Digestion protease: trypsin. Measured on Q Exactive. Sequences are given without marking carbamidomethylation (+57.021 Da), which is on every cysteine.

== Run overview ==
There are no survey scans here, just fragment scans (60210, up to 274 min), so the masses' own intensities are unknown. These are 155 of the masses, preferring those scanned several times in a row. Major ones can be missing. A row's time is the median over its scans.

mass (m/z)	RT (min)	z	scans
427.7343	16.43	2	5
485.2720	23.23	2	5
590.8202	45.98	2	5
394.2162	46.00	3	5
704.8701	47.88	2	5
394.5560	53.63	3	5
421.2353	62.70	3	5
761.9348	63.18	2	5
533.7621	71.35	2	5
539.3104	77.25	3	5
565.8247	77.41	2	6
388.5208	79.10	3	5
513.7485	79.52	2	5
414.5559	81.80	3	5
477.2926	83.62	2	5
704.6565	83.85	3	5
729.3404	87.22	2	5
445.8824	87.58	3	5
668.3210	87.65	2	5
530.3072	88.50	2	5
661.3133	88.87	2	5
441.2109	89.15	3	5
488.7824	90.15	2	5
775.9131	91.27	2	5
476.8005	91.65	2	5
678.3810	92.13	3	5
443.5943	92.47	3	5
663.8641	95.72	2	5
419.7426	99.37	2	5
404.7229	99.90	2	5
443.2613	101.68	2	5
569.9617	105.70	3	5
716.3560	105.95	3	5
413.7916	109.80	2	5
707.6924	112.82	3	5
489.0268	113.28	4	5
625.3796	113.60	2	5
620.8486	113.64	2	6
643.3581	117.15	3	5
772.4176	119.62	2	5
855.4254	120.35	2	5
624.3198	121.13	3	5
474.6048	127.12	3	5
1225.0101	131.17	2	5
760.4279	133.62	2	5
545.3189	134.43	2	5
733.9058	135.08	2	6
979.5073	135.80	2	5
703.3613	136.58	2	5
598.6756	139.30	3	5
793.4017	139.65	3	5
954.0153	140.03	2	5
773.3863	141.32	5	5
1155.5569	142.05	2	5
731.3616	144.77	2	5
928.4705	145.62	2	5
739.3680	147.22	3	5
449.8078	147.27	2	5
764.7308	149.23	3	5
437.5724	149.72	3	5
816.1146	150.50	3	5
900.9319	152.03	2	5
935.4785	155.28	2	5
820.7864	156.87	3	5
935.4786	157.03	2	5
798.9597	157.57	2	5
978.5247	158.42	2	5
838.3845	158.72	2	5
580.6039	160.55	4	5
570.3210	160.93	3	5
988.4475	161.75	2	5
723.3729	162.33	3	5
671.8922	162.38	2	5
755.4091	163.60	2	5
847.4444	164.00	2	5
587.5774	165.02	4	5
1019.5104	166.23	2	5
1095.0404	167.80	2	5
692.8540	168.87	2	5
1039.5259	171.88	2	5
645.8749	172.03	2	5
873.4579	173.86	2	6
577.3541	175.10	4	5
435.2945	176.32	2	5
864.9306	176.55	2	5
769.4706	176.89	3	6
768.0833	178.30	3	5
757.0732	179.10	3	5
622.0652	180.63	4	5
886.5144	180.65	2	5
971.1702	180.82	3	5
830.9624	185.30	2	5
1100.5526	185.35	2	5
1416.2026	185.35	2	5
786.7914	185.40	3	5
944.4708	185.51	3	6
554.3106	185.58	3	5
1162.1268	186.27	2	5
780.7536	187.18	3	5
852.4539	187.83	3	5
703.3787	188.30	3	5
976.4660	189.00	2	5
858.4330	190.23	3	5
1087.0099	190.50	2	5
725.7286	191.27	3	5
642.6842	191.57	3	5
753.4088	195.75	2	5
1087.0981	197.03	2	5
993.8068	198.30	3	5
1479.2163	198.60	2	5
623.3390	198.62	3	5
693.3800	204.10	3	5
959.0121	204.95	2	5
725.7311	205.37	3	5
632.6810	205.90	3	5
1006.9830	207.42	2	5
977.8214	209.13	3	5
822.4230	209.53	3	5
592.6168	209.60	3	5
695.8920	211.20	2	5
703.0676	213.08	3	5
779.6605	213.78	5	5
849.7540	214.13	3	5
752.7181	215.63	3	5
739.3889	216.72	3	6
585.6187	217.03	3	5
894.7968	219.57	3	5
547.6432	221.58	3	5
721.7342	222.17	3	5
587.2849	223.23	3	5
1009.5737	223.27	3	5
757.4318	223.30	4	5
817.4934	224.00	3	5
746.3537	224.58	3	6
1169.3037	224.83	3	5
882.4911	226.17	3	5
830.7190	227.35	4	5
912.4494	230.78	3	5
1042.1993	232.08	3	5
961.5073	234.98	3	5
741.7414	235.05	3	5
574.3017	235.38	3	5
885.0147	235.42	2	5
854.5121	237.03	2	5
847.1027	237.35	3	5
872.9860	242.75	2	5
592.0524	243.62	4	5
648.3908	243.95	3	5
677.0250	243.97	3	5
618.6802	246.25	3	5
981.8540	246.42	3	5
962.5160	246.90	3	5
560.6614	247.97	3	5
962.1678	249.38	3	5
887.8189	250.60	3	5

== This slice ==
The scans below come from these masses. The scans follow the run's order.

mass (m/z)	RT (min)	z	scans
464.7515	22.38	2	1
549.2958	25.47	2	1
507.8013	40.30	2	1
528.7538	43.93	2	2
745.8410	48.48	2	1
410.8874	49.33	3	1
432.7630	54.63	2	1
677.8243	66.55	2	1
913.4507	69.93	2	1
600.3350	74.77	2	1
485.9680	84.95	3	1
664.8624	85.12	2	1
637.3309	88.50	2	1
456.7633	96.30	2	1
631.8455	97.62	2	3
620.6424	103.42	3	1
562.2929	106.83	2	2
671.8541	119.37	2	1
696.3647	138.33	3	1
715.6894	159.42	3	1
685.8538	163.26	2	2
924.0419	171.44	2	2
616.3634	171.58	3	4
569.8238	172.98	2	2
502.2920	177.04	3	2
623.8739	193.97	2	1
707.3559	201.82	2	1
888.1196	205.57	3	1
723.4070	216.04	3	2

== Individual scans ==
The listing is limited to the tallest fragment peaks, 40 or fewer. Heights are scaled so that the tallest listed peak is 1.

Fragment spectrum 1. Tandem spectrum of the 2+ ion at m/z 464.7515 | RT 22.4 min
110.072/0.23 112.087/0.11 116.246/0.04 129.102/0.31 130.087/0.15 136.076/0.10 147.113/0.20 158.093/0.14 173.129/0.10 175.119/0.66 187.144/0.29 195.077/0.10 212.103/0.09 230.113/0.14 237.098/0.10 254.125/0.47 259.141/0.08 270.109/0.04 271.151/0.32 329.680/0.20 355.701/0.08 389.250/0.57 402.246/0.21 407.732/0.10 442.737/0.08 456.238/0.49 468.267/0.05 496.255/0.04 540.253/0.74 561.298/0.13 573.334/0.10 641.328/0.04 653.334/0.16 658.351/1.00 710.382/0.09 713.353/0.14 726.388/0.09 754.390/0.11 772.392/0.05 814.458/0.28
Proposed peptides:
1. NRPGDLTR	99%
Assignments:
110.072/0.23(?) 112.087/0.11(R-NH3 immonium) 116.246/0.04(?) 129.102/0.31(?) 130.087/0.15(?) 136.076/0.10(?) 147.113/0.20(?) 158.093/0.14(y1-NH3) 173.129/0.10(?) 175.119/0.66(y1) 187.144/0.29(?) 195.077/0.10(?) 212.103/0.09(?) 230.113/0.14(?) 237.098/0.10(?) 254.125/0.47(b2-NH3) 259.141/0.08(y2-NH3) 270.109/0.04(int PGD) 271.151/0.32(b2) 329.680/0.20(y6 2+) 355.701/0.08(?) 389.250/0.57(y3) 402.246/0.21(?) 407.732/0.10(y7 2+) 442.737/0.08(?) 456.238/0.49(precursor-NH3 2+) 468.267/0.05(?) 496.255/0.04(?) 540.253/0.74(b5) 561.298/0.13(y5) 573.334/0.10(?) 641.328/0.04(y6-NH3) 653.334/0.16(b6) 658.351/1.00(y6) 710.382/0.09(?) 713.353/0.14(?) 726.388/0.09(a7) 754.390/0.11(b7) 772.392/0.05(?) 814.458/0.28(y7)

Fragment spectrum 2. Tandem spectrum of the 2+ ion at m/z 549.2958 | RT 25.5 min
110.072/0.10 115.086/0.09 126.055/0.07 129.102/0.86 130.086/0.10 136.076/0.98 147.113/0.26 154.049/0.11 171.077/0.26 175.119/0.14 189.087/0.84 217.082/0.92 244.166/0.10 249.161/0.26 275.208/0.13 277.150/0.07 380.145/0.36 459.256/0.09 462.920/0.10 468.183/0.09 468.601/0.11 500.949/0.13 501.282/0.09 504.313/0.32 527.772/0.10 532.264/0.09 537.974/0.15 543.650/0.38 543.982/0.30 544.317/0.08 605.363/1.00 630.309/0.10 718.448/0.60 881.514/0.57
Proposed peptides:
1. SEYITTQKK	99%
Assignments:
110.072/0.10(?) 115.086/0.09(?) 126.055/0.07(?) 129.102/0.86(y1-H2O) 130.086/0.10(y1-NH3) 136.076/0.98(Y immonium) 147.113/0.26(y1) 154.049/0.11(?) 171.077/0.26(?) 175.119/0.14(?) 189.087/0.84(a2) 217.082/0.92(b2) 244.166/0.10(?) 249.161/0.26(?) 275.208/0.13(y2) 277.150/0.07(?) 380.145/0.36(b3) 459.256/0.09(int TTQK) 462.920/0.10(?) 468.183/0.09(?) 468.601/0.11(?) 500.949/0.13(?) 501.282/0.09(?) 504.313/0.32(y4) 527.772/0.10(?) 532.264/0.09(?) 537.974/0.15(?) 543.650/0.38(?) 543.982/0.30(?) 544.317/0.08(?) 605.363/1.00(y5) 630.309/0.10(?) 718.448/0.60(y6) 881.514/0.57(y7)

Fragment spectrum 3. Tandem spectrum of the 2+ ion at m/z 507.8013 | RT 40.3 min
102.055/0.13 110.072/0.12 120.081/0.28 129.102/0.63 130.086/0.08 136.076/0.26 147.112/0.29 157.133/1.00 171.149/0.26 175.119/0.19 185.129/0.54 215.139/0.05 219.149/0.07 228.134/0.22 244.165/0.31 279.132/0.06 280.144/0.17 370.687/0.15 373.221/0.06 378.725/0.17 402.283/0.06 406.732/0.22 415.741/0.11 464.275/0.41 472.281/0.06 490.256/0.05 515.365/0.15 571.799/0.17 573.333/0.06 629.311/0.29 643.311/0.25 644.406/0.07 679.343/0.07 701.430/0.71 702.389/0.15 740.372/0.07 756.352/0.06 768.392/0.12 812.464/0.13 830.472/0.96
Proposed peptides:
1. ALEGEIVRK	99%
Assignments:
102.055/0.13(E immonium) 110.072/0.12(?) 120.081/0.28(?) 129.102/0.63(y1-H2O) 130.086/0.08(y1-NH3) 136.076/0.26(?) 147.112/0.29(y1) 157.133/1.00(a2) 171.149/0.26(?) 175.119/0.19(?) 185.129/0.54(b2) 215.139/0.05(?) 219.149/0.07(?) 228.134/0.22(?) 244.165/0.31(?) 279.132/0.06(?) 280.144/0.17(?) 370.687/0.15(?) 373.221/0.06(?) 378.725/0.17(?) 402.283/0.06(y3) 406.732/0.22(y7-H2O 2+) 415.741/0.11(y7 2+) 464.275/0.41(?) 472.281/0.06(y8 2+) 490.256/0.05(?) 515.365/0.15(y4) 571.799/0.17(?) 573.333/0.06(?) 629.311/0.29(?) 643.311/0.25(?) 644.406/0.07(y5) 679.343/0.07(?) 701.430/0.71(y6) 702.389/0.15(?) 740.372/0.07(?) 756.352/0.06(?) 768.392/0.12(?) 812.464/0.13(y7-H2O) 830.472/0.96(y7)

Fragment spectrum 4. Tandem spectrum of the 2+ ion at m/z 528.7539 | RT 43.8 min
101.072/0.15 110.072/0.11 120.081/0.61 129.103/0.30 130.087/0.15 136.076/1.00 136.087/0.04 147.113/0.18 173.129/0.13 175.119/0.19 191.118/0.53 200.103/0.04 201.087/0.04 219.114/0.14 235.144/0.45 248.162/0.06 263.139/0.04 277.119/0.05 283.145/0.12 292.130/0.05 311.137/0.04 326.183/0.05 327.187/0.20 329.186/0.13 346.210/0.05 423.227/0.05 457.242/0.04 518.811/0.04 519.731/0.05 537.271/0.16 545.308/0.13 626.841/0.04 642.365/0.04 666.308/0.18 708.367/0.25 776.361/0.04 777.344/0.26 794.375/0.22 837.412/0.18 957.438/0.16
Proposed peptides:
1. VYQENFEK	99%
Assignments:
101.072/0.15(Q immonium) 110.072/0.11(?) 120.081/0.61(F immonium) 129.103/0.30(y1-H2O) 130.087/0.15(y1-NH3) 136.076/1.00(Y immonium) 136.087/0.04(?) 147.113/0.18(y1) 173.129/0.13(?) 175.119/0.19(?) 191.118/0.53(?) 200.103/0.04(?) 201.087/0.04(?) 219.114/0.14(?) 235.144/0.45(a2) 248.162/0.06(?) 263.139/0.04(b2) 277.119/0.05(int FE) 283.145/0.12(?) 292.130/0.05(int YQ) 311.137/0.04(?) 326.183/0.05(?) 327.187/0.20(?) 329.186/0.13(?) 346.210/0.05(?) 423.227/0.05(y3) 457.242/0.04(?) 518.811/0.04(?) 519.731/0.05(?) 537.271/0.16(y4) 545.308/0.13(?) 626.841/0.04(?) 642.365/0.04(?) 666.308/0.18(y5) 708.367/0.25(?) 776.361/0.04(y6-H2O) 777.344/0.26(y6-NH3) 794.375/0.22(y6) 837.412/0.18(?) 957.438/0.16(y7)

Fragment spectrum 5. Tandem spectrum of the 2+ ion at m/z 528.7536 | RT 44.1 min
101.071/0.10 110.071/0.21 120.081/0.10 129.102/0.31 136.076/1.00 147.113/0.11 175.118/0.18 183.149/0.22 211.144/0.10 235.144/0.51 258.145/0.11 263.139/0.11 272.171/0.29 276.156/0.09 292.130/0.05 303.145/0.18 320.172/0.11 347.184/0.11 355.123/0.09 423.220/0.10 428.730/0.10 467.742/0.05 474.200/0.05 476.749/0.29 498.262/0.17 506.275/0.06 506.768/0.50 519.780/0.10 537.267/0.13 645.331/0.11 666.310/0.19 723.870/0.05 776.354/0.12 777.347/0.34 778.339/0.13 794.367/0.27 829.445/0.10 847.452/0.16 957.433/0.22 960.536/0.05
Same precursor as scan 4 and at about the same time. Recurring here: that scan's b2, y1, y3, y4, y5, y6 and y7.
Proposed peptides:
1. VYQENFEK	99%
Assignments:
101.071/0.10(Q immonium) 110.071/0.21(?) 120.081/0.10(F immonium) 129.102/0.31(y1-H2O) 136.076/1.00(Y immonium) 147.113/0.11(y1) 175.118/0.18(?) 183.149/0.22(?) 211.144/0.10(?) 235.144/0.51(a2) 258.145/0.11(y2-H2O) 263.139/0.11(b2) 272.171/0.29(?) 276.156/0.09(y2) 292.130/0.05(int YQ) 303.145/0.18(?) 320.172/0.11(?) 347.184/0.11(?) 355.123/0.09(?) 423.220/0.10(y3) 428.730/0.10(?) 467.742/0.05(?) 474.200/0.05(?) 476.749/0.29(?) 498.262/0.17(?) 506.275/0.06(?) 506.768/0.50(?) 519.780/0.10(?) 537.267/0.13(y4) 645.331/0.11(?) 666.310/0.19(y5) 723.870/0.05(?) 776.354/0.12(y6-H2O) 777.347/0.34(y6-NH3) 778.339/0.13(?) 794.367/0.27(y6) 829.445/0.10(?) 847.452/0.16(?) 957.433/0.22(y7) 960.536/0.05(?)

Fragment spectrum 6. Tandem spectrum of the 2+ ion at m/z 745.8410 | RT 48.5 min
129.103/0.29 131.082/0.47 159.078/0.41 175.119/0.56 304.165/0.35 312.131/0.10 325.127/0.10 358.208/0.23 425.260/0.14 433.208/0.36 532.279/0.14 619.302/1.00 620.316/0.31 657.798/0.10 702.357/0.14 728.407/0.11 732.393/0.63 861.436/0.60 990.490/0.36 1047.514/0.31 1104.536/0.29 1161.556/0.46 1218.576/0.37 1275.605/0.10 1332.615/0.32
Proposed peptides:
1. SAGGGGGGEELSVEER	99%
Assignments:
129.103/0.29(?) 131.082/0.47(a2) 159.078/0.41(b2) 175.119/0.56(y1) 304.165/0.35(y2) 312.131/0.10(b5-H2O) 325.127/0.10(?) 358.208/0.23(?) 425.260/0.14(?) 433.208/0.36(y3) 532.279/0.14(y4) 619.302/1.00(y5) 620.316/0.31(?) 657.798/0.10(y14-H2O 2+) 702.357/0.14(?) 728.407/0.11(?) 732.393/0.63(y6) 861.436/0.60(y7) 990.490/0.36(y8) 1047.514/0.31(y9) 1104.536/0.29(y10) 1161.556/0.46(y11) 1218.576/0.37(y12) 1275.605/0.10(y13) 1332.615/0.32(y14)

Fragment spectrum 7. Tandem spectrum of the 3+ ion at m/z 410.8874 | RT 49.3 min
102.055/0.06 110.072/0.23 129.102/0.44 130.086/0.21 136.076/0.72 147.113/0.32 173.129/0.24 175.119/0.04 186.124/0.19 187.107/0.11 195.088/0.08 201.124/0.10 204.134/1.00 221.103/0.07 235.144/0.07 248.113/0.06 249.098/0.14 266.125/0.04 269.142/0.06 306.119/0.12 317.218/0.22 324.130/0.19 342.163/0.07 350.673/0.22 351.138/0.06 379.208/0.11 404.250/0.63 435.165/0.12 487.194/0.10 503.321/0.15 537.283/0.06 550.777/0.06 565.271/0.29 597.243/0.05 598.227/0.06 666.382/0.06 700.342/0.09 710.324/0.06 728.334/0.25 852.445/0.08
Proposed peptides:
1. LQHGEYVSLGK	99%
Assignments:
102.055/0.06(E immonium) 110.072/0.23(H immonium) 129.102/0.44(y1-H2O) 130.086/0.21(y1-NH3) 136.076/0.72(Y immonium) 147.113/0.32(y1) 173.129/0.24(int SL-CO) 175.119/0.04(?) 186.124/0.19(y2-H2O) 187.107/0.11(y2-NH3) 195.088/0.08(int HG) 201.124/0.10(int SL) 204.134/1.00(y2) 221.103/0.07(?) 235.144/0.07(?) 248.113/0.06(?) 249.098/0.14(?) 266.125/0.04(int QH) 269.142/0.06(?) 306.119/0.12(int HGE-H2O) 317.218/0.22(y3) 324.130/0.19(int HGE) 342.163/0.07(?) 350.673/0.22(?) 351.138/0.06(?) 379.208/0.11(b3) 404.250/0.63(y4) 435.165/0.12(?) 487.194/0.10(int HGEY) 503.321/0.15(y5) 537.283/0.06(?) 550.777/0.06(y10-NH3 2+) 565.271/0.29(b5) 597.243/0.05(?) 598.227/0.06(?) 666.382/0.06(y6) 700.342/0.09(a6) 710.324/0.06(b6-H2O) 728.334/0.25(b6) 852.445/0.08(y8)

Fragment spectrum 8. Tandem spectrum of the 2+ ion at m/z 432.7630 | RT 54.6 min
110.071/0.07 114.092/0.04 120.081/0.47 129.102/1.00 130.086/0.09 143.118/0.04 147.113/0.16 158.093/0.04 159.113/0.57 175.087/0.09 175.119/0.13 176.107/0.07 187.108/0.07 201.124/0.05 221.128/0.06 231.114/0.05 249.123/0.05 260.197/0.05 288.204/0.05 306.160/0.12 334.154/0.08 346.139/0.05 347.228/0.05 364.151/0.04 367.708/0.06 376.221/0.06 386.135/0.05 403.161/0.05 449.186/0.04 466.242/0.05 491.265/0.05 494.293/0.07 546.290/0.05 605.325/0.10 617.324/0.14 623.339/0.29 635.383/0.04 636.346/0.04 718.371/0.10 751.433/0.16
Proposed peptides:
1. LKEFSLK	99%
Assignments:
110.071/0.07(?) 114.092/0.04(?) 120.081/0.47(F immonium) 129.102/1.00(y1-H2O) 130.086/0.09(y1-NH3) 143.118/0.04(?) 147.113/0.16(y1) 158.093/0.04(?) 159.113/0.57(?) 175.087/0.09(?) 175.119/0.13(?) 176.107/0.07(?) 187.108/0.07(?) 201.124/0.05(?) 221.128/0.06(?) 231.114/0.05(?) 249.123/0.05(?) 260.197/0.05(y2) 288.204/0.05(?) 306.160/0.12(?) 334.154/0.08(?) 346.139/0.05(int EFS-H2O) 347.228/0.05(y3) 364.151/0.04(int EFS) 367.708/0.06(y6-NH3 2+) 376.221/0.06(y6 2+) 386.135/0.05(?) 403.161/0.05(?) 449.186/0.04(?) 466.242/0.05(?) 491.265/0.05(?) 494.293/0.07(y4) 546.290/0.05(?) 605.325/0.10(b5) 617.324/0.14(?) 623.339/0.29(y5) 635.383/0.04(?) 636.346/0.04(?) 718.371/0.10(?) 751.433/0.16(y6)

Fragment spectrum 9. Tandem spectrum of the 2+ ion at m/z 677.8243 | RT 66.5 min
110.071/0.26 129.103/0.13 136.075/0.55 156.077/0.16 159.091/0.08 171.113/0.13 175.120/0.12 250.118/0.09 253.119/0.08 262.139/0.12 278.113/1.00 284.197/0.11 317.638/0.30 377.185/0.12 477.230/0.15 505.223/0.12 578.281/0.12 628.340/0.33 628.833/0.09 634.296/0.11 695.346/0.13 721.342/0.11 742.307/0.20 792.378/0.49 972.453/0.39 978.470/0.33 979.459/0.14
Proposed peptides:
1. YNVWASTTNGNK	90%
Assignments:
110.071/0.26(?) 129.103/0.13(y1-H2O) 136.075/0.55(Y immonium) 156.077/0.16(?) 159.091/0.08(W immonium) 171.113/0.13(?) 175.120/0.12(?) 250.118/0.09(a2) 253.119/0.08(?) 262.139/0.12(?) 278.113/1.00(b2) 284.197/0.11(?) 317.638/0.30(?) 377.185/0.12(b3) 477.230/0.15(?) 505.223/0.12(?) 578.281/0.12(?) 628.340/0.33(?) 628.833/0.09(?) 634.296/0.11(b5) 695.346/0.13(?) 721.342/0.11(b6) 742.307/0.20(?) 792.378/0.49(y8) 972.453/0.39(?) 978.470/0.33(y9) 979.459/0.14(?)

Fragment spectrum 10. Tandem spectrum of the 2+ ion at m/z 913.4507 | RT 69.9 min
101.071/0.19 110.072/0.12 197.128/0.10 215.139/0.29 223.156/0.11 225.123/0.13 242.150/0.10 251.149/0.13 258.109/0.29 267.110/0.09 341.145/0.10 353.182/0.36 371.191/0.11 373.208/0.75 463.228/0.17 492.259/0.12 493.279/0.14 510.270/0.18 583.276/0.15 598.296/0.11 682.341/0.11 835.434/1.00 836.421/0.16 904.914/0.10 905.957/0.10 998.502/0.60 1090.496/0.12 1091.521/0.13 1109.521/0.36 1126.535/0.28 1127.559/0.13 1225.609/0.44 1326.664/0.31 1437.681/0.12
Proposed peptides:
1. ELQETVQYPVEHPEK	99%
Assignments:
101.071/0.19(Q immonium) 110.072/0.12(H immonium) 197.128/0.10(int PV) 215.139/0.29(a2) 223.156/0.11(?) 225.123/0.13(b2-H2O) 242.150/0.10(int LQ) 251.149/0.13(?) 258.109/0.29(int QE) 267.110/0.09(int EH) 341.145/0.10(?) 353.182/0.36(b3-H2O) 371.191/0.11(b3) 373.208/0.75(y3) 463.228/0.17(int PVEH) 492.259/0.12(y4-H2O) 493.279/0.14(?) 510.270/0.18(y4) 583.276/0.15(b5-H2O) 598.296/0.11(?) 682.341/0.11(b6-H2O) 835.434/1.00(y7) 836.421/0.16(?) 904.914/0.10(?) 905.957/0.10(?) 998.502/0.60(y8) 1090.496/0.12(?) 1091.521/0.13(?) 1109.521/0.36(y9-NH3) 1126.535/0.28(y9) 1127.559/0.13(?) 1225.609/0.44(y10) 1326.664/0.31(y11) 1437.681/0.12(y12-H2O)

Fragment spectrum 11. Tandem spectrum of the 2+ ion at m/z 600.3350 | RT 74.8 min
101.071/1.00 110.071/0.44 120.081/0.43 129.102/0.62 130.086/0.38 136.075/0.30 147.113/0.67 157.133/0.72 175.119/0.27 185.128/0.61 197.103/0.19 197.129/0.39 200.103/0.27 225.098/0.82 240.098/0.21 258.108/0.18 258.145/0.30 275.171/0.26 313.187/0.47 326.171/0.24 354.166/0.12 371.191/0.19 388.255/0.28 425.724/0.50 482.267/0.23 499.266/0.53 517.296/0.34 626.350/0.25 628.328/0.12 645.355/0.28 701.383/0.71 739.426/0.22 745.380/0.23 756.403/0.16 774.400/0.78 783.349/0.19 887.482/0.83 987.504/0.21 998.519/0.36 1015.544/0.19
Proposed peptides:
1. LAQLEQELQK	99%
Assignments:
101.071/1.00(Q immonium) 110.071/0.44(?) 120.081/0.43(?) 129.102/0.62(y1-H2O) 130.086/0.38(y1-NH3) 136.075/0.30(?) 147.113/0.67(y1) 157.133/0.72(a2) 175.119/0.27(?) 185.128/0.61(b2) 197.103/0.19(?) 197.129/0.39(?) 200.103/0.27(int AQ) 225.098/0.82(?) 240.098/0.21(int EQ-H2O) 258.108/0.18(int EQ) 258.145/0.30(y2-NH3) 275.171/0.26(y2) 313.187/0.47(b3) 326.171/0.24(?) 354.166/0.12(?) 371.191/0.19(int QLE) 388.255/0.28(y3) 425.724/0.50(?) 482.267/0.23(?) 499.266/0.53(y8-H2O 2+) 517.296/0.34(y4) 626.350/0.25(?) 628.328/0.12(y5-NH3) 645.355/0.28(y5) 701.383/0.71(?) 739.426/0.22(?) 745.380/0.23(?) 756.403/0.16(?) 774.400/0.78(y6) 783.349/0.19(?) 887.482/0.83(y7) 987.504/0.21(?) 998.519/0.36(y8-NH3) 1015.544/0.19(y8)

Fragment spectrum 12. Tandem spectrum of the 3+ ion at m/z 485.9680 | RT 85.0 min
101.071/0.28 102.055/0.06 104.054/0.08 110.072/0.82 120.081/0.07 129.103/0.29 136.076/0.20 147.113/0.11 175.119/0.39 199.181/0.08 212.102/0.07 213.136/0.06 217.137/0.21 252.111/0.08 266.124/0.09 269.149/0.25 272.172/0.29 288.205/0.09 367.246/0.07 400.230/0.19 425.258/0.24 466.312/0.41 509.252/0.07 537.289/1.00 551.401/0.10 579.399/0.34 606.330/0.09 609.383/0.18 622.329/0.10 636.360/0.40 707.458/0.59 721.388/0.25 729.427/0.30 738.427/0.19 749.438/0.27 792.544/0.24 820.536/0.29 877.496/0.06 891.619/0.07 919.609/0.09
Proposed peptides:
1. RPLVLQLVHQPR	99%
Assignments:
101.071/0.28(Q immonium) 102.055/0.06(?) 104.054/0.08(?) 110.072/0.82(H immonium) 120.081/0.07(?) 129.103/0.29(?) 136.076/0.20(?) 147.113/0.11(?) 175.119/0.39(y1) 199.181/0.08(?) 212.102/0.07(?) 213.136/0.06(?) 217.137/0.21(?) 252.111/0.08(?) 266.124/0.09(int HQ) 269.149/0.25(y4 2+) 272.172/0.29(y2) 288.205/0.09(?) 367.246/0.07(b3) 400.230/0.19(y3) 425.258/0.24(?) 466.312/0.41(b4) 509.252/0.07(?) 537.289/1.00(y4) 551.401/0.10(a5) 579.399/0.34(b5) 606.330/0.09(?) 609.383/0.18(?) 622.329/0.10(?) 636.360/0.40(y5) 707.458/0.59(b6) 721.388/0.25(?) 729.427/0.30(?) 738.427/0.19(?) 749.438/0.27(y6) 792.544/0.24(a7) 820.536/0.29(b7) 877.496/0.06(y7) 891.619/0.07(a8) 919.609/0.09(b8)

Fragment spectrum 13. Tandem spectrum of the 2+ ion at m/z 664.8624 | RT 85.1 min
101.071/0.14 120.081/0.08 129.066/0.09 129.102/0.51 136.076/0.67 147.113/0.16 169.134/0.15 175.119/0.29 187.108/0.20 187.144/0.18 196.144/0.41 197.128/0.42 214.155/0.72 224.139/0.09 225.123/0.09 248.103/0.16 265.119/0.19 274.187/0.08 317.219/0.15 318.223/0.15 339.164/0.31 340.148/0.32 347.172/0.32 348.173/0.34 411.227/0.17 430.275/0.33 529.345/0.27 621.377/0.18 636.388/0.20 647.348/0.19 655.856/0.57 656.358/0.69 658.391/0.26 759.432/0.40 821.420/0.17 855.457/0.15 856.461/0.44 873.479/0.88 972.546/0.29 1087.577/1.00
Proposed peptides:
1. QIDVNTEVGVVR	99%
Assignments:
101.071/0.14(a1) 120.081/0.08(?) 129.066/0.09(?) 129.102/0.51(?) 136.076/0.67(?) 147.113/0.16(?) 169.134/0.15(?) 175.119/0.29(y1) 187.108/0.20(?) 187.144/0.18(?) 196.144/0.41(?) 197.128/0.42(?) 214.155/0.72(a2) 224.139/0.09(b2-H2O) 225.123/0.09(b2-NH3) 248.103/0.16(?) 265.119/0.19(?) 274.187/0.08(y2) 317.219/0.15(?) 318.223/0.15(?) 339.164/0.31(b3-H2O) 340.148/0.32(b3-NH3) 347.172/0.32(?) 348.173/0.34(?) 411.227/0.17(?) 430.275/0.33(y4) 529.345/0.27(y5) 621.377/0.18(?) 636.388/0.20(?) 647.348/0.19(?) 655.856/0.57(precursor-H2O 2+) 656.358/0.69(precursor-H2O 2+ 13C) 658.391/0.26(y6) 759.432/0.40(y7) 821.420/0.17(?) 855.457/0.15(?) 856.461/0.44(?) 873.479/0.88(y8) 972.546/0.29(y9) 1087.577/1.00(y10)

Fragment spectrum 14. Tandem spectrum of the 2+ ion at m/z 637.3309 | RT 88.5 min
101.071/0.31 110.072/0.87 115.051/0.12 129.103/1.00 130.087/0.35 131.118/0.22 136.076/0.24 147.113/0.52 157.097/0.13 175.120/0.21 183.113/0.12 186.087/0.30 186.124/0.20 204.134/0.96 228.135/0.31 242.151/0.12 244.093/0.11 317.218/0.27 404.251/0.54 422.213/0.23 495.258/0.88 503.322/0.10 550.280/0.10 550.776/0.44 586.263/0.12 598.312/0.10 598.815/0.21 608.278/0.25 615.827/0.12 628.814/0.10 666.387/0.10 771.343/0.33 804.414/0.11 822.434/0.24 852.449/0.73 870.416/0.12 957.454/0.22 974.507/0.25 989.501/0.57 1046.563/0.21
Against scan 7, this peptide measures about 43.01 Da heavier. The peaks in common include scan 7's y1, y2, y3, y4, y5, y6 and y8. Shifted by that mass: that scan's b3 to 422.213, b5 to 608.278, b6 to 771.343.
Proposed peptides:
1. [+43.0058]-LQHGEYVSLGK	85%
Assignments:
101.071/0.31(Q immonium) 110.072/0.87(H immonium) 115.051/0.12(?) 129.103/1.00(a1) 130.087/0.35(y1-NH3) 131.118/0.22(?) 136.076/0.24(Y immonium) 147.113/0.52(y1) 157.097/0.13(b1) 175.120/0.21(?) 183.113/0.12(?) 186.087/0.30(?) 186.124/0.20(y2-H2O) 204.134/0.96(y2) 228.135/0.31(?) 242.151/0.12(?) 244.093/0.11(?) 317.218/0.27(y3) 404.251/0.54(y4) 422.213/0.23(b3) 495.258/0.88(y9 2+) 503.322/0.10(y5) 550.280/0.10(y10-H2O 2+) 550.776/0.44(y10-NH3 2+) 586.263/0.12(?) 598.312/0.10(?) 598.815/0.21(?) 608.278/0.25(b5) 615.827/0.12(?) 628.814/0.10(precursor-NH3 2+) 666.387/0.10(y6) 771.343/0.33(b6) 804.414/0.11(?) 822.434/0.24(?) 852.449/0.73(y8) 870.416/0.12(b7) 957.454/0.22(b8) 974.507/0.25(?) 989.501/0.57(y9) 1046.563/0.21(?)

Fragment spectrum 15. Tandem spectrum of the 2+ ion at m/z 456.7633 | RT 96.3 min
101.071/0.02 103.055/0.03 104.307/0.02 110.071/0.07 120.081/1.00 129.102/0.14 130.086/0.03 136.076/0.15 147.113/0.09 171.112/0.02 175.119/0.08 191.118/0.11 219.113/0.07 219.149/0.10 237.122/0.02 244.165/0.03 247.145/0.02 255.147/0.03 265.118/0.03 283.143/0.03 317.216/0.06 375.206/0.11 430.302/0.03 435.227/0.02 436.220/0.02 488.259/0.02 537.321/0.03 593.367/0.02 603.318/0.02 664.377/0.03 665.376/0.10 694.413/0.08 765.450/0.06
Proposed peptides:
1. FATYLGIK	99%
Assignments:
101.071/0.02(?) 103.055/0.03(?) 104.307/0.02(?) 110.071/0.07(?) 120.081/1.00(F immonium) 129.102/0.14(y1-H2O) 130.086/0.03(y1-NH3) 136.076/0.15(Y immonium) 147.113/0.09(y1) 171.112/0.02(int LG) 175.119/0.08(?) 191.118/0.11(a2) 219.113/0.07(b2) 219.149/0.10(?) 237.122/0.02(int TY-CO) 244.165/0.03(?) 247.145/0.02(?) 255.147/0.03(?) 265.118/0.03(int TY) 283.143/0.03(?) 317.216/0.06(y3) 375.206/0.11(?) 430.302/0.03(y4) 435.227/0.02(int TYLG) 436.220/0.02(?) 488.259/0.02(?) 537.321/0.03(?) 593.367/0.02(y5) 603.318/0.02(?) 664.377/0.03(?) 665.376/0.10(?) 694.413/0.08(y6) 765.450/0.06(y7)

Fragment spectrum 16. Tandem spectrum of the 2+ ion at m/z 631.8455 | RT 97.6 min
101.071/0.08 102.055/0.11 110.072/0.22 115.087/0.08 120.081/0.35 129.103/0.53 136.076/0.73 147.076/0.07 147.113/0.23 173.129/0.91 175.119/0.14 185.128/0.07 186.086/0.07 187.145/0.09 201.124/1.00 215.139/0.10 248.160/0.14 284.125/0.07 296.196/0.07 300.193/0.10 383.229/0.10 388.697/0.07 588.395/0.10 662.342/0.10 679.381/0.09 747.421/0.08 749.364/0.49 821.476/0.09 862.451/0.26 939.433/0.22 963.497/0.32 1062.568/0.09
Proposed peptides:
1. SIVTISGEIDTK	99%
Assignments:
101.071/0.08(?) 102.055/0.11(E immonium) 110.072/0.22(?) 115.087/0.08(?) 120.081/0.35(?) 129.103/0.53(y1-H2O) 136.076/0.73(?) 147.076/0.07(?) 147.113/0.23(y1) 173.129/0.91(a2) 175.119/0.14(?) 185.128/0.07(?) 186.086/0.07(?) 187.145/0.09(int TI-CO) 201.124/1.00(b2) 215.139/0.10(int TI) 248.160/0.14(y2) 284.125/0.07(?) 296.196/0.07(?) 300.193/0.10(b3) 383.229/0.10(b4-H2O) 388.697/0.07(?) 588.395/0.10(?) 662.342/0.10(y6) 679.381/0.09(?) 747.421/0.08(?) 749.364/0.49(y7) 821.476/0.09(?) 862.451/0.26(y8) 939.433/0.22(?) 963.497/0.32(y9) 1062.568/0.09(y10)

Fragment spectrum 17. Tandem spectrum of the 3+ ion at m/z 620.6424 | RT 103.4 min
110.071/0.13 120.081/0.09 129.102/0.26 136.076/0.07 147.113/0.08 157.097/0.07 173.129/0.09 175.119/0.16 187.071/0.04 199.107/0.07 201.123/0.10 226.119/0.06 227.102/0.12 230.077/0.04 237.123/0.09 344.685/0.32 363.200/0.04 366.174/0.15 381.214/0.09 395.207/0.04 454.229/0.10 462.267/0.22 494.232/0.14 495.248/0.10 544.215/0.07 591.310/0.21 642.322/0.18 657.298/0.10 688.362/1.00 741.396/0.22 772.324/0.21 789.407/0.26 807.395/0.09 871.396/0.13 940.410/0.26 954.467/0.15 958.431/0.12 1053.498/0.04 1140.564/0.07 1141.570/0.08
Proposed peptides:
1. DLHQYDVSITPEVTSR	99%
Assignments:
110.071/0.13(H immonium) 120.081/0.09(?) 129.102/0.26(?) 136.076/0.07(Y immonium) 147.113/0.08(?) 157.097/0.07(?) 173.129/0.09(?) 175.119/0.16(y1) 187.071/0.04(?) 199.107/0.07(int TP) 201.123/0.10(a2) 226.119/0.06(?) 227.102/0.12(int PE) 230.077/0.04(?) 237.123/0.09(?) 344.685/0.32(y6 2+) 363.200/0.04(y3) 366.174/0.15(b3) 381.214/0.09(?) 395.207/0.04(y7 2+) 454.229/0.10(?) 462.267/0.22(y4) 494.232/0.14(b4) 495.248/0.10(?) 544.215/0.07(int HQYD) 591.310/0.21(y5) 642.322/0.18(?) 657.298/0.10(b5) 688.362/1.00(y6) 741.396/0.22(?) 772.324/0.21(b6) 789.407/0.26(y7) 807.395/0.09(y14-H2O 2+) 871.396/0.13(b7) 940.410/0.26(b8-H2O) 954.467/0.15(?) 958.431/0.12(b8) 1053.498/0.04(b9-H2O) 1140.564/0.07(?) 1141.570/0.08(?)

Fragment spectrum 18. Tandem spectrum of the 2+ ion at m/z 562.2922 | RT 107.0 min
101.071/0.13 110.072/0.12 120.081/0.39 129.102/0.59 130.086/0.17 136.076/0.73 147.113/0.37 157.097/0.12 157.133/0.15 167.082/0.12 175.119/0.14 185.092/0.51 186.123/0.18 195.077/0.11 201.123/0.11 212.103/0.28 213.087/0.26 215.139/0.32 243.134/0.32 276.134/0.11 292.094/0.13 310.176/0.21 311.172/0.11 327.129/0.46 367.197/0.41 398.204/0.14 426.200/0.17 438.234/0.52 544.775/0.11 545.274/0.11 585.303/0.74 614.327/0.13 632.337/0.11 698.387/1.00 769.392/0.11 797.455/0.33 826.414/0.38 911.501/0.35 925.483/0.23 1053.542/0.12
Proposed peptides:
1. DPNVLFAGYK	99%
Assignments:
101.071/0.13(?) 110.072/0.12(?) 120.081/0.39(F immonium) 129.102/0.59(y1-H2O) 130.086/0.17(y1-NH3) 136.076/0.73(Y immonium) 147.113/0.37(y1) 157.097/0.12(?) 157.133/0.15(?) 167.082/0.12(?) 175.119/0.14(?) 185.092/0.51(a2) 186.123/0.18(?) 195.077/0.11(b2-H2O) 201.123/0.11(?) 212.103/0.28(int PN) 213.087/0.26(b2) 215.139/0.32(?) 243.134/0.32(?) 276.134/0.11(int FAG) 292.094/0.13(?) 310.176/0.21(y2) 311.172/0.11(int PNV) 327.129/0.46(b3) 367.197/0.41(y3) 398.204/0.14(a4) 426.200/0.17(b4) 438.234/0.52(y4) 544.775/0.11(?) 545.274/0.11(?) 585.303/0.74(y5) 614.327/0.13(?) 632.337/0.11(?) 698.387/1.00(y6) 769.392/0.11(?) 797.455/0.33(y7) 826.414/0.38(?) 911.501/0.35(y8) 925.483/0.23(?) 1053.542/0.12(?)

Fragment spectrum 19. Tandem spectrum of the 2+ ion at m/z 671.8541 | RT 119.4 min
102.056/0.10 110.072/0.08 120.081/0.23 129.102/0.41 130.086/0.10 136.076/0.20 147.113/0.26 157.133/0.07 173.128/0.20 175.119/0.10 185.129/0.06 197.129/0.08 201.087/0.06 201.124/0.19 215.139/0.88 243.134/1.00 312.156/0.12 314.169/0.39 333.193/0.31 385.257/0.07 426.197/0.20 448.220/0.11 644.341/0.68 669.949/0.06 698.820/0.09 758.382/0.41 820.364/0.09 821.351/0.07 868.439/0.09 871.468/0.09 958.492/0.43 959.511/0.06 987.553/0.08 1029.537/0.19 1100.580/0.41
Proposed peptides:
1. LEAASINPVDWK	99%
Assignments:
102.056/0.10(E immonium) 110.072/0.08(?) 120.081/0.23(?) 129.102/0.41(y1-H2O) 130.086/0.10(y1-NH3) 136.076/0.20(?) 147.113/0.26(y1) 157.133/0.07(?) 173.128/0.20(int SI-CO) 175.119/0.10(?) 185.129/0.06(?) 197.129/0.08(int PV) 201.087/0.06(int EA) 201.124/0.19(int SI) 215.139/0.88(a2) 243.134/1.00(b2) 312.156/0.12(int PVD) 314.169/0.39(b3) 333.193/0.31(y2) 385.257/0.07(?) 426.197/0.20(int NPVD) 448.220/0.11(y3) 644.341/0.68(y5) 669.949/0.06(?) 698.820/0.09(?) 758.382/0.41(y6) 820.364/0.09(?) 821.351/0.07(?) 868.439/0.09(?) 871.468/0.09(y7) 958.492/0.43(y8) 959.511/0.06(?) 987.553/0.08(?) 1029.537/0.19(y9) 1100.580/0.41(y10)

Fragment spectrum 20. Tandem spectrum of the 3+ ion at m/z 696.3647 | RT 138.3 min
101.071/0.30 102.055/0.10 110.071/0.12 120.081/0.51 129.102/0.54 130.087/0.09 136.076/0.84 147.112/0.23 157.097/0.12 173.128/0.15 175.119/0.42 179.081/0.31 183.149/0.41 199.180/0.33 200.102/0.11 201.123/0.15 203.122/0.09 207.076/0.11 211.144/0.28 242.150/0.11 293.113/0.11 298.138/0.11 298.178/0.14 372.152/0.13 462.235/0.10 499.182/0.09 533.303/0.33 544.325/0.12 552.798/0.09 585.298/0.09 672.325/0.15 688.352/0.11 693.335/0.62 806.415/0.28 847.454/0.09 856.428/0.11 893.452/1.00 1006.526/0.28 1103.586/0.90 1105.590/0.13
Proposed peptides:
1. IIQDDSLAQPLSLCGSTLR	99%
Assignments:
101.071/0.30(Q immonium) 102.055/0.10(?) 110.071/0.12(?) 120.081/0.51(?) 129.102/0.54(?) 130.087/0.09(?) 136.076/0.84(?) 147.112/0.23(?) 157.097/0.12(?) 173.128/0.15(int SL-CO) 175.119/0.42(y1) 179.081/0.31(?) 183.149/0.41(int PL-CO) 199.180/0.33(a2) 200.102/0.11(int AQ) 201.123/0.15(int SL) 203.122/0.09(?) 207.076/0.11(?) 211.144/0.28(int PL) 242.150/0.11(int IQ) 293.113/0.11(?) 298.138/0.11(?) 298.178/0.14(int PLS) 372.152/0.13(?) 462.235/0.10(?) 499.182/0.09(?) 533.303/0.33(y5) 544.325/0.12(?) 552.798/0.09(?) 585.298/0.09(b5) 672.325/0.15(b6) 688.352/0.11(?) 693.335/0.62(y6) 806.415/0.28(y7) 847.454/0.09(?) 856.428/0.11(b8) 893.452/1.00(y8) 1006.526/0.28(y9) 1103.586/0.90(y10) 1105.590/0.13(?)

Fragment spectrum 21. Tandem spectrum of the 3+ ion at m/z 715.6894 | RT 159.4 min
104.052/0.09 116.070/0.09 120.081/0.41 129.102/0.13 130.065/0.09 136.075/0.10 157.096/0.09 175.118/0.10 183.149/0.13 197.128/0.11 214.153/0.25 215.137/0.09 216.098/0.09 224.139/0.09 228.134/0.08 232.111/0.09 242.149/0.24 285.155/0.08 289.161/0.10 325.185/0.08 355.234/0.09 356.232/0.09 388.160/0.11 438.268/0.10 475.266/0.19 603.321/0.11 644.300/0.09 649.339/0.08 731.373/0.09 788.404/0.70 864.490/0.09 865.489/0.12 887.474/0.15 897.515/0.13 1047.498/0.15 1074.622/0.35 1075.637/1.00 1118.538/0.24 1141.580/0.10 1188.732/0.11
Proposed peptides:
1. GSPINISQMVACVGQQSVGGR	90%
Assignments:
104.052/0.09(M immonium) 116.070/0.09(?) 120.081/0.41(?) 129.102/0.13(?) 130.065/0.09(?) 136.075/0.10(?) 157.096/0.09(?) 175.118/0.10(y1) 183.149/0.13(?) 197.128/0.11(?) 214.153/0.25(?) 215.137/0.09(?) 216.098/0.09(?) 224.139/0.09(?) 228.134/0.08(?) 232.111/0.09(?) 242.149/0.24(?) 285.155/0.08(int VGQ) 289.161/0.10(y3) 325.185/0.08(int PIN) 355.234/0.09(?) 356.232/0.09(?) 388.160/0.11(?) 438.268/0.10(int PINI) 475.266/0.19(y5) 603.321/0.11(y6) 644.300/0.09(?) 649.339/0.08(?) 731.373/0.09(y7) 788.404/0.70(y8) 864.490/0.09(?) 865.489/0.12(?) 887.474/0.15(y9) 897.515/0.13(?) 1047.498/0.15(y10) 1074.622/0.35(?) 1075.637/1.00(?) 1118.538/0.24(y11) 1141.580/0.10(?) 1188.732/0.11(?)

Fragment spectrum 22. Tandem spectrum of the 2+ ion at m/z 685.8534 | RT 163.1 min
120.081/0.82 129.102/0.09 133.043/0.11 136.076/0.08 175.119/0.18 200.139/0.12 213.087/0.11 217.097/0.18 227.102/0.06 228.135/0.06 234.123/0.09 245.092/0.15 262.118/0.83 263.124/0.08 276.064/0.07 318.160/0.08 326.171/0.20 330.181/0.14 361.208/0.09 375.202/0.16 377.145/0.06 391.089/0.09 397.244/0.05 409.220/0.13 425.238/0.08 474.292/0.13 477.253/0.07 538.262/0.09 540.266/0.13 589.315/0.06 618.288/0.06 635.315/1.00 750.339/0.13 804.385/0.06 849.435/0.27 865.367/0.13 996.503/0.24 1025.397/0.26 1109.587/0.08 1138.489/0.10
Proposed peptides:
1. FNIFYPDLVDK	99%
Assignments:
120.081/0.82(F immonium) 129.102/0.09(y1-H2O) 133.043/0.11(?) 136.076/0.08(Y immonium) 175.119/0.18(?) 200.139/0.12(int NI-CO) 213.087/0.11(int PD) 217.097/0.18(?) 227.102/0.06(?) 228.135/0.06(int NI) 234.123/0.09(a2) 245.092/0.15(b2-NH3) 262.118/0.83(b2) 263.124/0.08(?) 276.064/0.07(?) 318.160/0.08(?) 326.171/0.20(int PDL) 330.181/0.14(?) 361.208/0.09(y3) 375.202/0.16(b3) 377.145/0.06(?) 391.089/0.09(?) 397.244/0.05(?) 409.220/0.13(?) 425.238/0.08(int PDLV) 474.292/0.13(y4) 477.253/0.07(?) 538.262/0.09(?) 540.266/0.13(int PDLVD) 589.315/0.06(y5) 618.288/0.06(?) 635.315/1.00(?) 750.339/0.13(?) 804.385/0.06(?) 849.435/0.27(y7) 865.367/0.13(?) 996.503/0.24(y8) 1025.397/0.26(?) 1109.587/0.08(?) 1138.489/0.10(?)
Looks chimeric with: AGSVFDNILICDDPEYAR (3+, m/z 685.65): y1 175.119, y3 409.220, y4 538.262, y5 635.315, y6 750.339, b8 804.385, y7 865.367, y8 1025.397, y9 1138.489

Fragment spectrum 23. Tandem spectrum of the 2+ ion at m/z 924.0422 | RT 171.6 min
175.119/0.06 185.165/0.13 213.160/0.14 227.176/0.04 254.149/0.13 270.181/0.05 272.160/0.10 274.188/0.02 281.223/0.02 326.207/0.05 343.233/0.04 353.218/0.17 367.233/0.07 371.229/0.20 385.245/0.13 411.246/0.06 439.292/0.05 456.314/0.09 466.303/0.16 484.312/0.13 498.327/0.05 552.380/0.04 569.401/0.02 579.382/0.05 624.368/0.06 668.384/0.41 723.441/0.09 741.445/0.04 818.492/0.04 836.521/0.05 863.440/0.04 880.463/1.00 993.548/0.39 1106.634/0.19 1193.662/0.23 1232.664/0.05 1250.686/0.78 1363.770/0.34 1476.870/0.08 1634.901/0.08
Proposed peptides: unknown

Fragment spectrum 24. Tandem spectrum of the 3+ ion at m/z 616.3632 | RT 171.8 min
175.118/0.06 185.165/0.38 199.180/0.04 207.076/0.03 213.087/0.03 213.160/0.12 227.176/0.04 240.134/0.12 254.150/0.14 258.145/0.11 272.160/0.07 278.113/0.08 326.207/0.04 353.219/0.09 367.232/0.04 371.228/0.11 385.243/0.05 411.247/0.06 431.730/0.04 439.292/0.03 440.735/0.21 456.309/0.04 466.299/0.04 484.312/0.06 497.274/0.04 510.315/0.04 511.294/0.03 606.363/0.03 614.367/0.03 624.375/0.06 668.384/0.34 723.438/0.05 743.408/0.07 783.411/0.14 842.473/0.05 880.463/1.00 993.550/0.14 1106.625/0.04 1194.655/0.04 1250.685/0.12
Proposed peptides: not identified

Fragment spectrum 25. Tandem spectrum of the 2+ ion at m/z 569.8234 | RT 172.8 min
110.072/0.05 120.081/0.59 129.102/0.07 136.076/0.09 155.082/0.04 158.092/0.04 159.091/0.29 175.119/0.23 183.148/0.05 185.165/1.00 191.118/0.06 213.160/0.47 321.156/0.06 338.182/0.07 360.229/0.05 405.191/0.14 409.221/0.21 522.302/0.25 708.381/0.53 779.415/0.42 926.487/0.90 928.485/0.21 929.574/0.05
Proposed peptides:
1. VIFAWLAYR	99%
Assignments:
110.072/0.05(?) 120.081/0.59(F immonium) 129.102/0.07(?) 136.076/0.09(Y immonium) 155.082/0.04(?) 158.092/0.04(y1-NH3) 159.091/0.29(W immonium) 175.119/0.23(y1) 183.148/0.05(?) 185.165/1.00(a2) 191.118/0.06(?) 213.160/0.47(b2) 321.156/0.06(y2-NH3) 338.182/0.07(y2) 360.229/0.05(b3) 405.191/0.14(int FAW) 409.221/0.21(y3) 522.302/0.25(y4) 708.381/0.53(y5) 779.415/0.42(y6) 926.487/0.90(y7) 928.485/0.21(?) 929.574/0.05(?)

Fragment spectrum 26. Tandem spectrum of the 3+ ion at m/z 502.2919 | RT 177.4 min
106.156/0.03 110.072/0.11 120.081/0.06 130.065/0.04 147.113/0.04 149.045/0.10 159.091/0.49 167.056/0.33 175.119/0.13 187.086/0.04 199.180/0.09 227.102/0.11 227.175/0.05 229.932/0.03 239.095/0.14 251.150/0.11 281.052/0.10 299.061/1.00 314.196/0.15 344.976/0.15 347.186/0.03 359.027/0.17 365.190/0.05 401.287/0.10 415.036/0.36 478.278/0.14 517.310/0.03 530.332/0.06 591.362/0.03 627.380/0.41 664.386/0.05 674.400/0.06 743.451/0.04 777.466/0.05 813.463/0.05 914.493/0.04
Proposed peptides:
1. HLNLLTWPEILR	99%
Assignments:
106.156/0.03(?) 110.072/0.11(H immonium) 120.081/0.06(?) 130.065/0.04(?) 147.113/0.04(?) 149.045/0.10(?) 159.091/0.49(W immonium) 167.056/0.33(?) 175.119/0.13(y1) 187.086/0.04(?) 199.180/0.09(?) 227.102/0.11(?) 227.175/0.05(?) 229.932/0.03(?) 239.095/0.14(?) 251.150/0.11(b2) 281.052/0.10(?) 299.061/1.00(?) 314.196/0.15(y5 2+) 344.976/0.15(?) 347.186/0.03(b3-H2O) 359.027/0.17(?) 365.190/0.05(b3) 401.287/0.10(y3) 415.036/0.36(?) 478.278/0.14(b4) 517.310/0.03(?) 530.332/0.06(y4) 591.362/0.03(b5) 627.380/0.41(y5) 664.386/0.05(?) 674.400/0.06(b6-H2O) 743.451/0.04(?) 777.466/0.05(?) 813.463/0.05(y6) 914.493/0.04(?)

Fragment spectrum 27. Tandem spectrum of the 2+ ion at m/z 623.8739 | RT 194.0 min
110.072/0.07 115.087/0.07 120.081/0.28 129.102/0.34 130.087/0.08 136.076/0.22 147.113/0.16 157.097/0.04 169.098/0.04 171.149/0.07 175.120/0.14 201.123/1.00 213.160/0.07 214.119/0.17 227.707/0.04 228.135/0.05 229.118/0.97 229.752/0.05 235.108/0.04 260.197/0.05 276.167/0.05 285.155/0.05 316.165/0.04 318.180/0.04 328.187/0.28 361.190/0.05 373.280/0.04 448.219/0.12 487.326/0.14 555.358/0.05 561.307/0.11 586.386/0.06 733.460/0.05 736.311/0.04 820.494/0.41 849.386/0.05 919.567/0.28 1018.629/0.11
Proposed peptides:
1. DLVVSFVNILK	99%
Assignments:
110.072/0.07(?) 115.087/0.07(?) 120.081/0.28(F immonium) 129.102/0.34(y1-H2O) 130.087/0.08(y1-NH3) 136.076/0.22(?) 147.113/0.16(y1) 157.097/0.04(?) 169.098/0.04(?) 171.149/0.07(?) 175.120/0.14(?) 201.123/1.00(a2) 213.160/0.07(int LV) 214.119/0.17(int VN) 227.707/0.04(?) 228.135/0.05(int NI) 229.118/0.97(b2) 229.752/0.05(?) 235.108/0.04(int SF) 260.197/0.05(y2) 276.167/0.05(?) 285.155/0.05(?) 316.165/0.04(?) 318.180/0.04(?) 328.187/0.28(b3) 361.190/0.05(int FVN) 373.280/0.04(y3) 448.219/0.12(int SFVN) 487.326/0.14(y4) 555.358/0.05(?) 561.307/0.11(?) 586.386/0.06(?) 733.460/0.05(y6) 736.311/0.04(?) 820.494/0.41(y7) 849.386/0.05(?) 919.567/0.28(y8) 1018.629/0.11(y9)

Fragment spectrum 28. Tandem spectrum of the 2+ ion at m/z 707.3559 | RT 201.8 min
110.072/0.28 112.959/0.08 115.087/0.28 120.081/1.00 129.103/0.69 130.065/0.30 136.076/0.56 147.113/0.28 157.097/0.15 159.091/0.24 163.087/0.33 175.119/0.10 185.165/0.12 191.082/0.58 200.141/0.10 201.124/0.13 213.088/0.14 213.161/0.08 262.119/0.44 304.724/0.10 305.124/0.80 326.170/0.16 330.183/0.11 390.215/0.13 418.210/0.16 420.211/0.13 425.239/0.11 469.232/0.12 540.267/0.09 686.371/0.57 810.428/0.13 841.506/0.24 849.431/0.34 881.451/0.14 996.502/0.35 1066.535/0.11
Relative to scan 22, this peptide measures about 43.01 Da heavier. Shared peaks include that scan's y7 and y8. Shifted by that mass: scan 22's b2 to 305.124, b3 to 418.210.
Proposed peptides:
1. [+43.0058]-FNIFYPDLVDK	90%
Assignments:
110.072/0.28(?) 112.959/0.08(?) 115.087/0.28(?) 120.081/1.00(F immonium) 129.103/0.69(y1-H2O) 130.065/0.30(?) 136.076/0.56(Y immonium) 147.113/0.28(y1) 157.097/0.15(?) 159.091/0.24(?) 163.087/0.33(a1) 175.119/0.10(?) 185.165/0.12(int LV-CO) 191.082/0.58(b1) 200.141/0.10(?) 201.124/0.13(?) 213.088/0.14(int PD) 213.161/0.08(int LV) 262.119/0.44(?) 304.724/0.10(?) 305.124/0.80(b2) 326.170/0.16(int PDL) 330.183/0.11(?) 390.215/0.13(a3) 418.210/0.16(b3) 420.211/0.13(?) 425.239/0.11(int PDLV) 469.232/0.12(?) 540.267/0.09(int PDLVD) 686.371/0.57(y6) 810.428/0.13(?) 841.506/0.24(?) 849.431/0.34(y7) 881.451/0.14(?) 996.502/0.35(y8) 1066.535/0.11(?)

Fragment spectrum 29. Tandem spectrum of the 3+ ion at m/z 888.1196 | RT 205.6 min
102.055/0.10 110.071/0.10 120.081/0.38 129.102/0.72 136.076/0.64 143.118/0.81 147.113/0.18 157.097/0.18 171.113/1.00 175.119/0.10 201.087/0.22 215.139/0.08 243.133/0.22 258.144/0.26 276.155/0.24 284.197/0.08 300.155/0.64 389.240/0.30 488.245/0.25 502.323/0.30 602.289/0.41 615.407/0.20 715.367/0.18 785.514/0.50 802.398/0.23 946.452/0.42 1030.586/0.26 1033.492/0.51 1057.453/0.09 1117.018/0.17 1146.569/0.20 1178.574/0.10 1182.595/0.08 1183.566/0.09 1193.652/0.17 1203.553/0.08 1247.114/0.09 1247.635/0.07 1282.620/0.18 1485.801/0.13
Proposed peptides:
1. VAELEQELHEYQYNMGLLLIEK	99%
Assignments:
102.055/0.10(E immonium) 110.071/0.10(H immonium) 120.081/0.38(?) 129.102/0.72(y1-H2O) 136.076/0.64(Y immonium) 143.118/0.81(a2) 147.113/0.18(y1) 157.097/0.18(?) 171.113/1.00(b2) 175.119/0.10(?) 201.087/0.22(int AE) 215.139/0.08(int EL-CO) 243.133/0.22(int EL) 258.144/0.26(y2-H2O) 276.155/0.24(y2) 284.197/0.08(int GLL) 300.155/0.64(b3) 389.240/0.30(y3) 488.245/0.25(?) 502.323/0.30(y4) 602.289/0.41(?) 615.407/0.20(y5) 715.367/0.18(?) 785.514/0.50(y7) 802.398/0.23(?) 946.452/0.42(?) 1030.586/0.26(y9) 1033.492/0.51(?) 1057.453/0.09(?) 1117.018/0.17(?) 1146.569/0.20(?) 1178.574/0.10(b10) 1182.595/0.08(?) 1183.566/0.09(?) 1193.652/0.17(y10) 1203.553/0.08(?) 1247.114/0.09(?) 1247.635/0.07(?) 1282.620/0.18(?) 1485.801/0.13(?)

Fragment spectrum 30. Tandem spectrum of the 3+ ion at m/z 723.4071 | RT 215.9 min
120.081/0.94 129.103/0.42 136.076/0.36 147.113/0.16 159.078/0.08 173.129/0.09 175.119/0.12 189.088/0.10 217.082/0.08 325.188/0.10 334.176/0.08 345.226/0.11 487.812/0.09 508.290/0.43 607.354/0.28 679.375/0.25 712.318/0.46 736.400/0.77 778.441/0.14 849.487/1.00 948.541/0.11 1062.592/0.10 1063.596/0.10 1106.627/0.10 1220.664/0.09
Proposed peptides:
1. VGPTPNLVVSAANVLEVYAVR	99%
Assignments:
120.081/0.94(?) 129.103/0.42(a2) 136.076/0.36(Y immonium) 147.113/0.16(?) 159.078/0.08(int SA) 173.129/0.09(?) 175.119/0.12(y1) 189.088/0.10(?) 217.082/0.08(?) 325.188/0.10(int PNL) 334.176/0.08(int VYA) 345.226/0.11(y3) 487.812/0.09(?) 508.290/0.43(y4) 607.354/0.28(y5) 679.375/0.25(b7) 712.318/0.46(?) 736.400/0.77(y6) 778.441/0.14(b8) 849.487/1.00(y7) 948.541/0.11(y8) 1062.592/0.10(y9) 1063.596/0.10(y9 13C) 1106.627/0.10(b12) 1220.664/0.09(b13)

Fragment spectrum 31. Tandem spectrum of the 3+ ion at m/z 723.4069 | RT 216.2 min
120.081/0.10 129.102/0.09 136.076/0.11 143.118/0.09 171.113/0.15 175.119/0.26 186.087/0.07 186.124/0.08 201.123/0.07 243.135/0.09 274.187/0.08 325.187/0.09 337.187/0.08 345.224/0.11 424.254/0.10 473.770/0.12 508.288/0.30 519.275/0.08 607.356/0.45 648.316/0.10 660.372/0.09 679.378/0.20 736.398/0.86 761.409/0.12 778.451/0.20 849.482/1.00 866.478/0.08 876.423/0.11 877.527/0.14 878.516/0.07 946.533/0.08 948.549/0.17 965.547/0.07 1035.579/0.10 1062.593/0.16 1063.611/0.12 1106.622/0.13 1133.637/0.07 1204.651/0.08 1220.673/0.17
The same precursor as scan 30 and at about the same time. The peaks in common include scan 30's y1, y3, y4, y5, y6, y7, y8 and y9.
Proposed peptides:
1. VGPTPNLVVSAANVLEVYAVR	99%
Assignments:
120.081/0.10(?) 129.102/0.09(a2) 136.076/0.11(Y immonium) 143.118/0.09(int AV-CO) 171.113/0.15(int AV) 175.119/0.26(y1) 186.087/0.07(int AN) 186.124/0.08(?) 201.123/0.07(?) 243.135/0.09(int LE) 274.187/0.08(y2) 325.187/0.09(int PNL) 337.187/0.08(b4-H2O) 345.224/0.11(y3) 424.254/0.10(int PNLV) 473.770/0.12(?) 508.288/0.30(y4) 519.275/0.08(?) 607.356/0.45(y5) 648.316/0.10(?) 660.372/0.09(?) 679.378/0.20(b7) 736.398/0.86(y6) 761.409/0.12(?) 778.451/0.20(b8) 849.482/1.00(y7) 866.478/0.08(?) 876.423/0.11(?) 877.527/0.14(?) 878.516/0.07(?) 946.533/0.08(b10-H2O) 948.549/0.17(y8) 965.547/0.07(?) 1035.579/0.10(b11) 1062.593/0.16(y9) 1063.611/0.12(?) 1106.622/0.13(b12) 1133.637/0.07(y10) 1204.651/0.08(?) 1220.673/0.17(b13)

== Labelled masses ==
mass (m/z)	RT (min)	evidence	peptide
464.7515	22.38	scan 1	NRPGDLTR
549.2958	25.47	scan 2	SEYITTQKK
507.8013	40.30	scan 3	ALEGEIVRK
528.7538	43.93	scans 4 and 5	VYQENFEK
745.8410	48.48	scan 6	SAGGGGGGEELSVEER
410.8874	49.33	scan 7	LQHGEYVSLGK
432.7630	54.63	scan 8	LKEFSLK
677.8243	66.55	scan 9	YNVWASTTNGNK
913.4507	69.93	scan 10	ELQETVQYPVEHPEK
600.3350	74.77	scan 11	LAQLEQELQK
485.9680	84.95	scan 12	RPLVLQLVHQPR
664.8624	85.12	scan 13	QIDVNTEVGVVR
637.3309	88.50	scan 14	[+43.0058]-LQHGEYVSLGK
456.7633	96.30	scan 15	FATYLGIK
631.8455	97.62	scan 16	SIVTISGEIDTK
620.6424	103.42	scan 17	DLHQYDVSITPEVTSR
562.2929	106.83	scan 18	DPNVLFAGYK
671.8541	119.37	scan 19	LEAASINPVDWK
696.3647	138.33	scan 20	IIQDDSLAQPLSLCGSTLR
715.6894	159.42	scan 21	GSPINISQMVACVGQQSVGGR
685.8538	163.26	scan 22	FNIFYPDLVDK
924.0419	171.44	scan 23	not assigned
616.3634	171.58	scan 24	not assigned
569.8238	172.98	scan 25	VIFAWLAYR
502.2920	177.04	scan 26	HLNLLTWPEILR
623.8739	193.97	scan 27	DLVVSFVNILK
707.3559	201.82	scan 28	[+43.0058]-FNIFYPDLVDK
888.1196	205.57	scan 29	VAELEQELHEYQYNMGLLLIEK
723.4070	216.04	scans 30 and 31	VGPTPNLVVSAANVLEVYAVR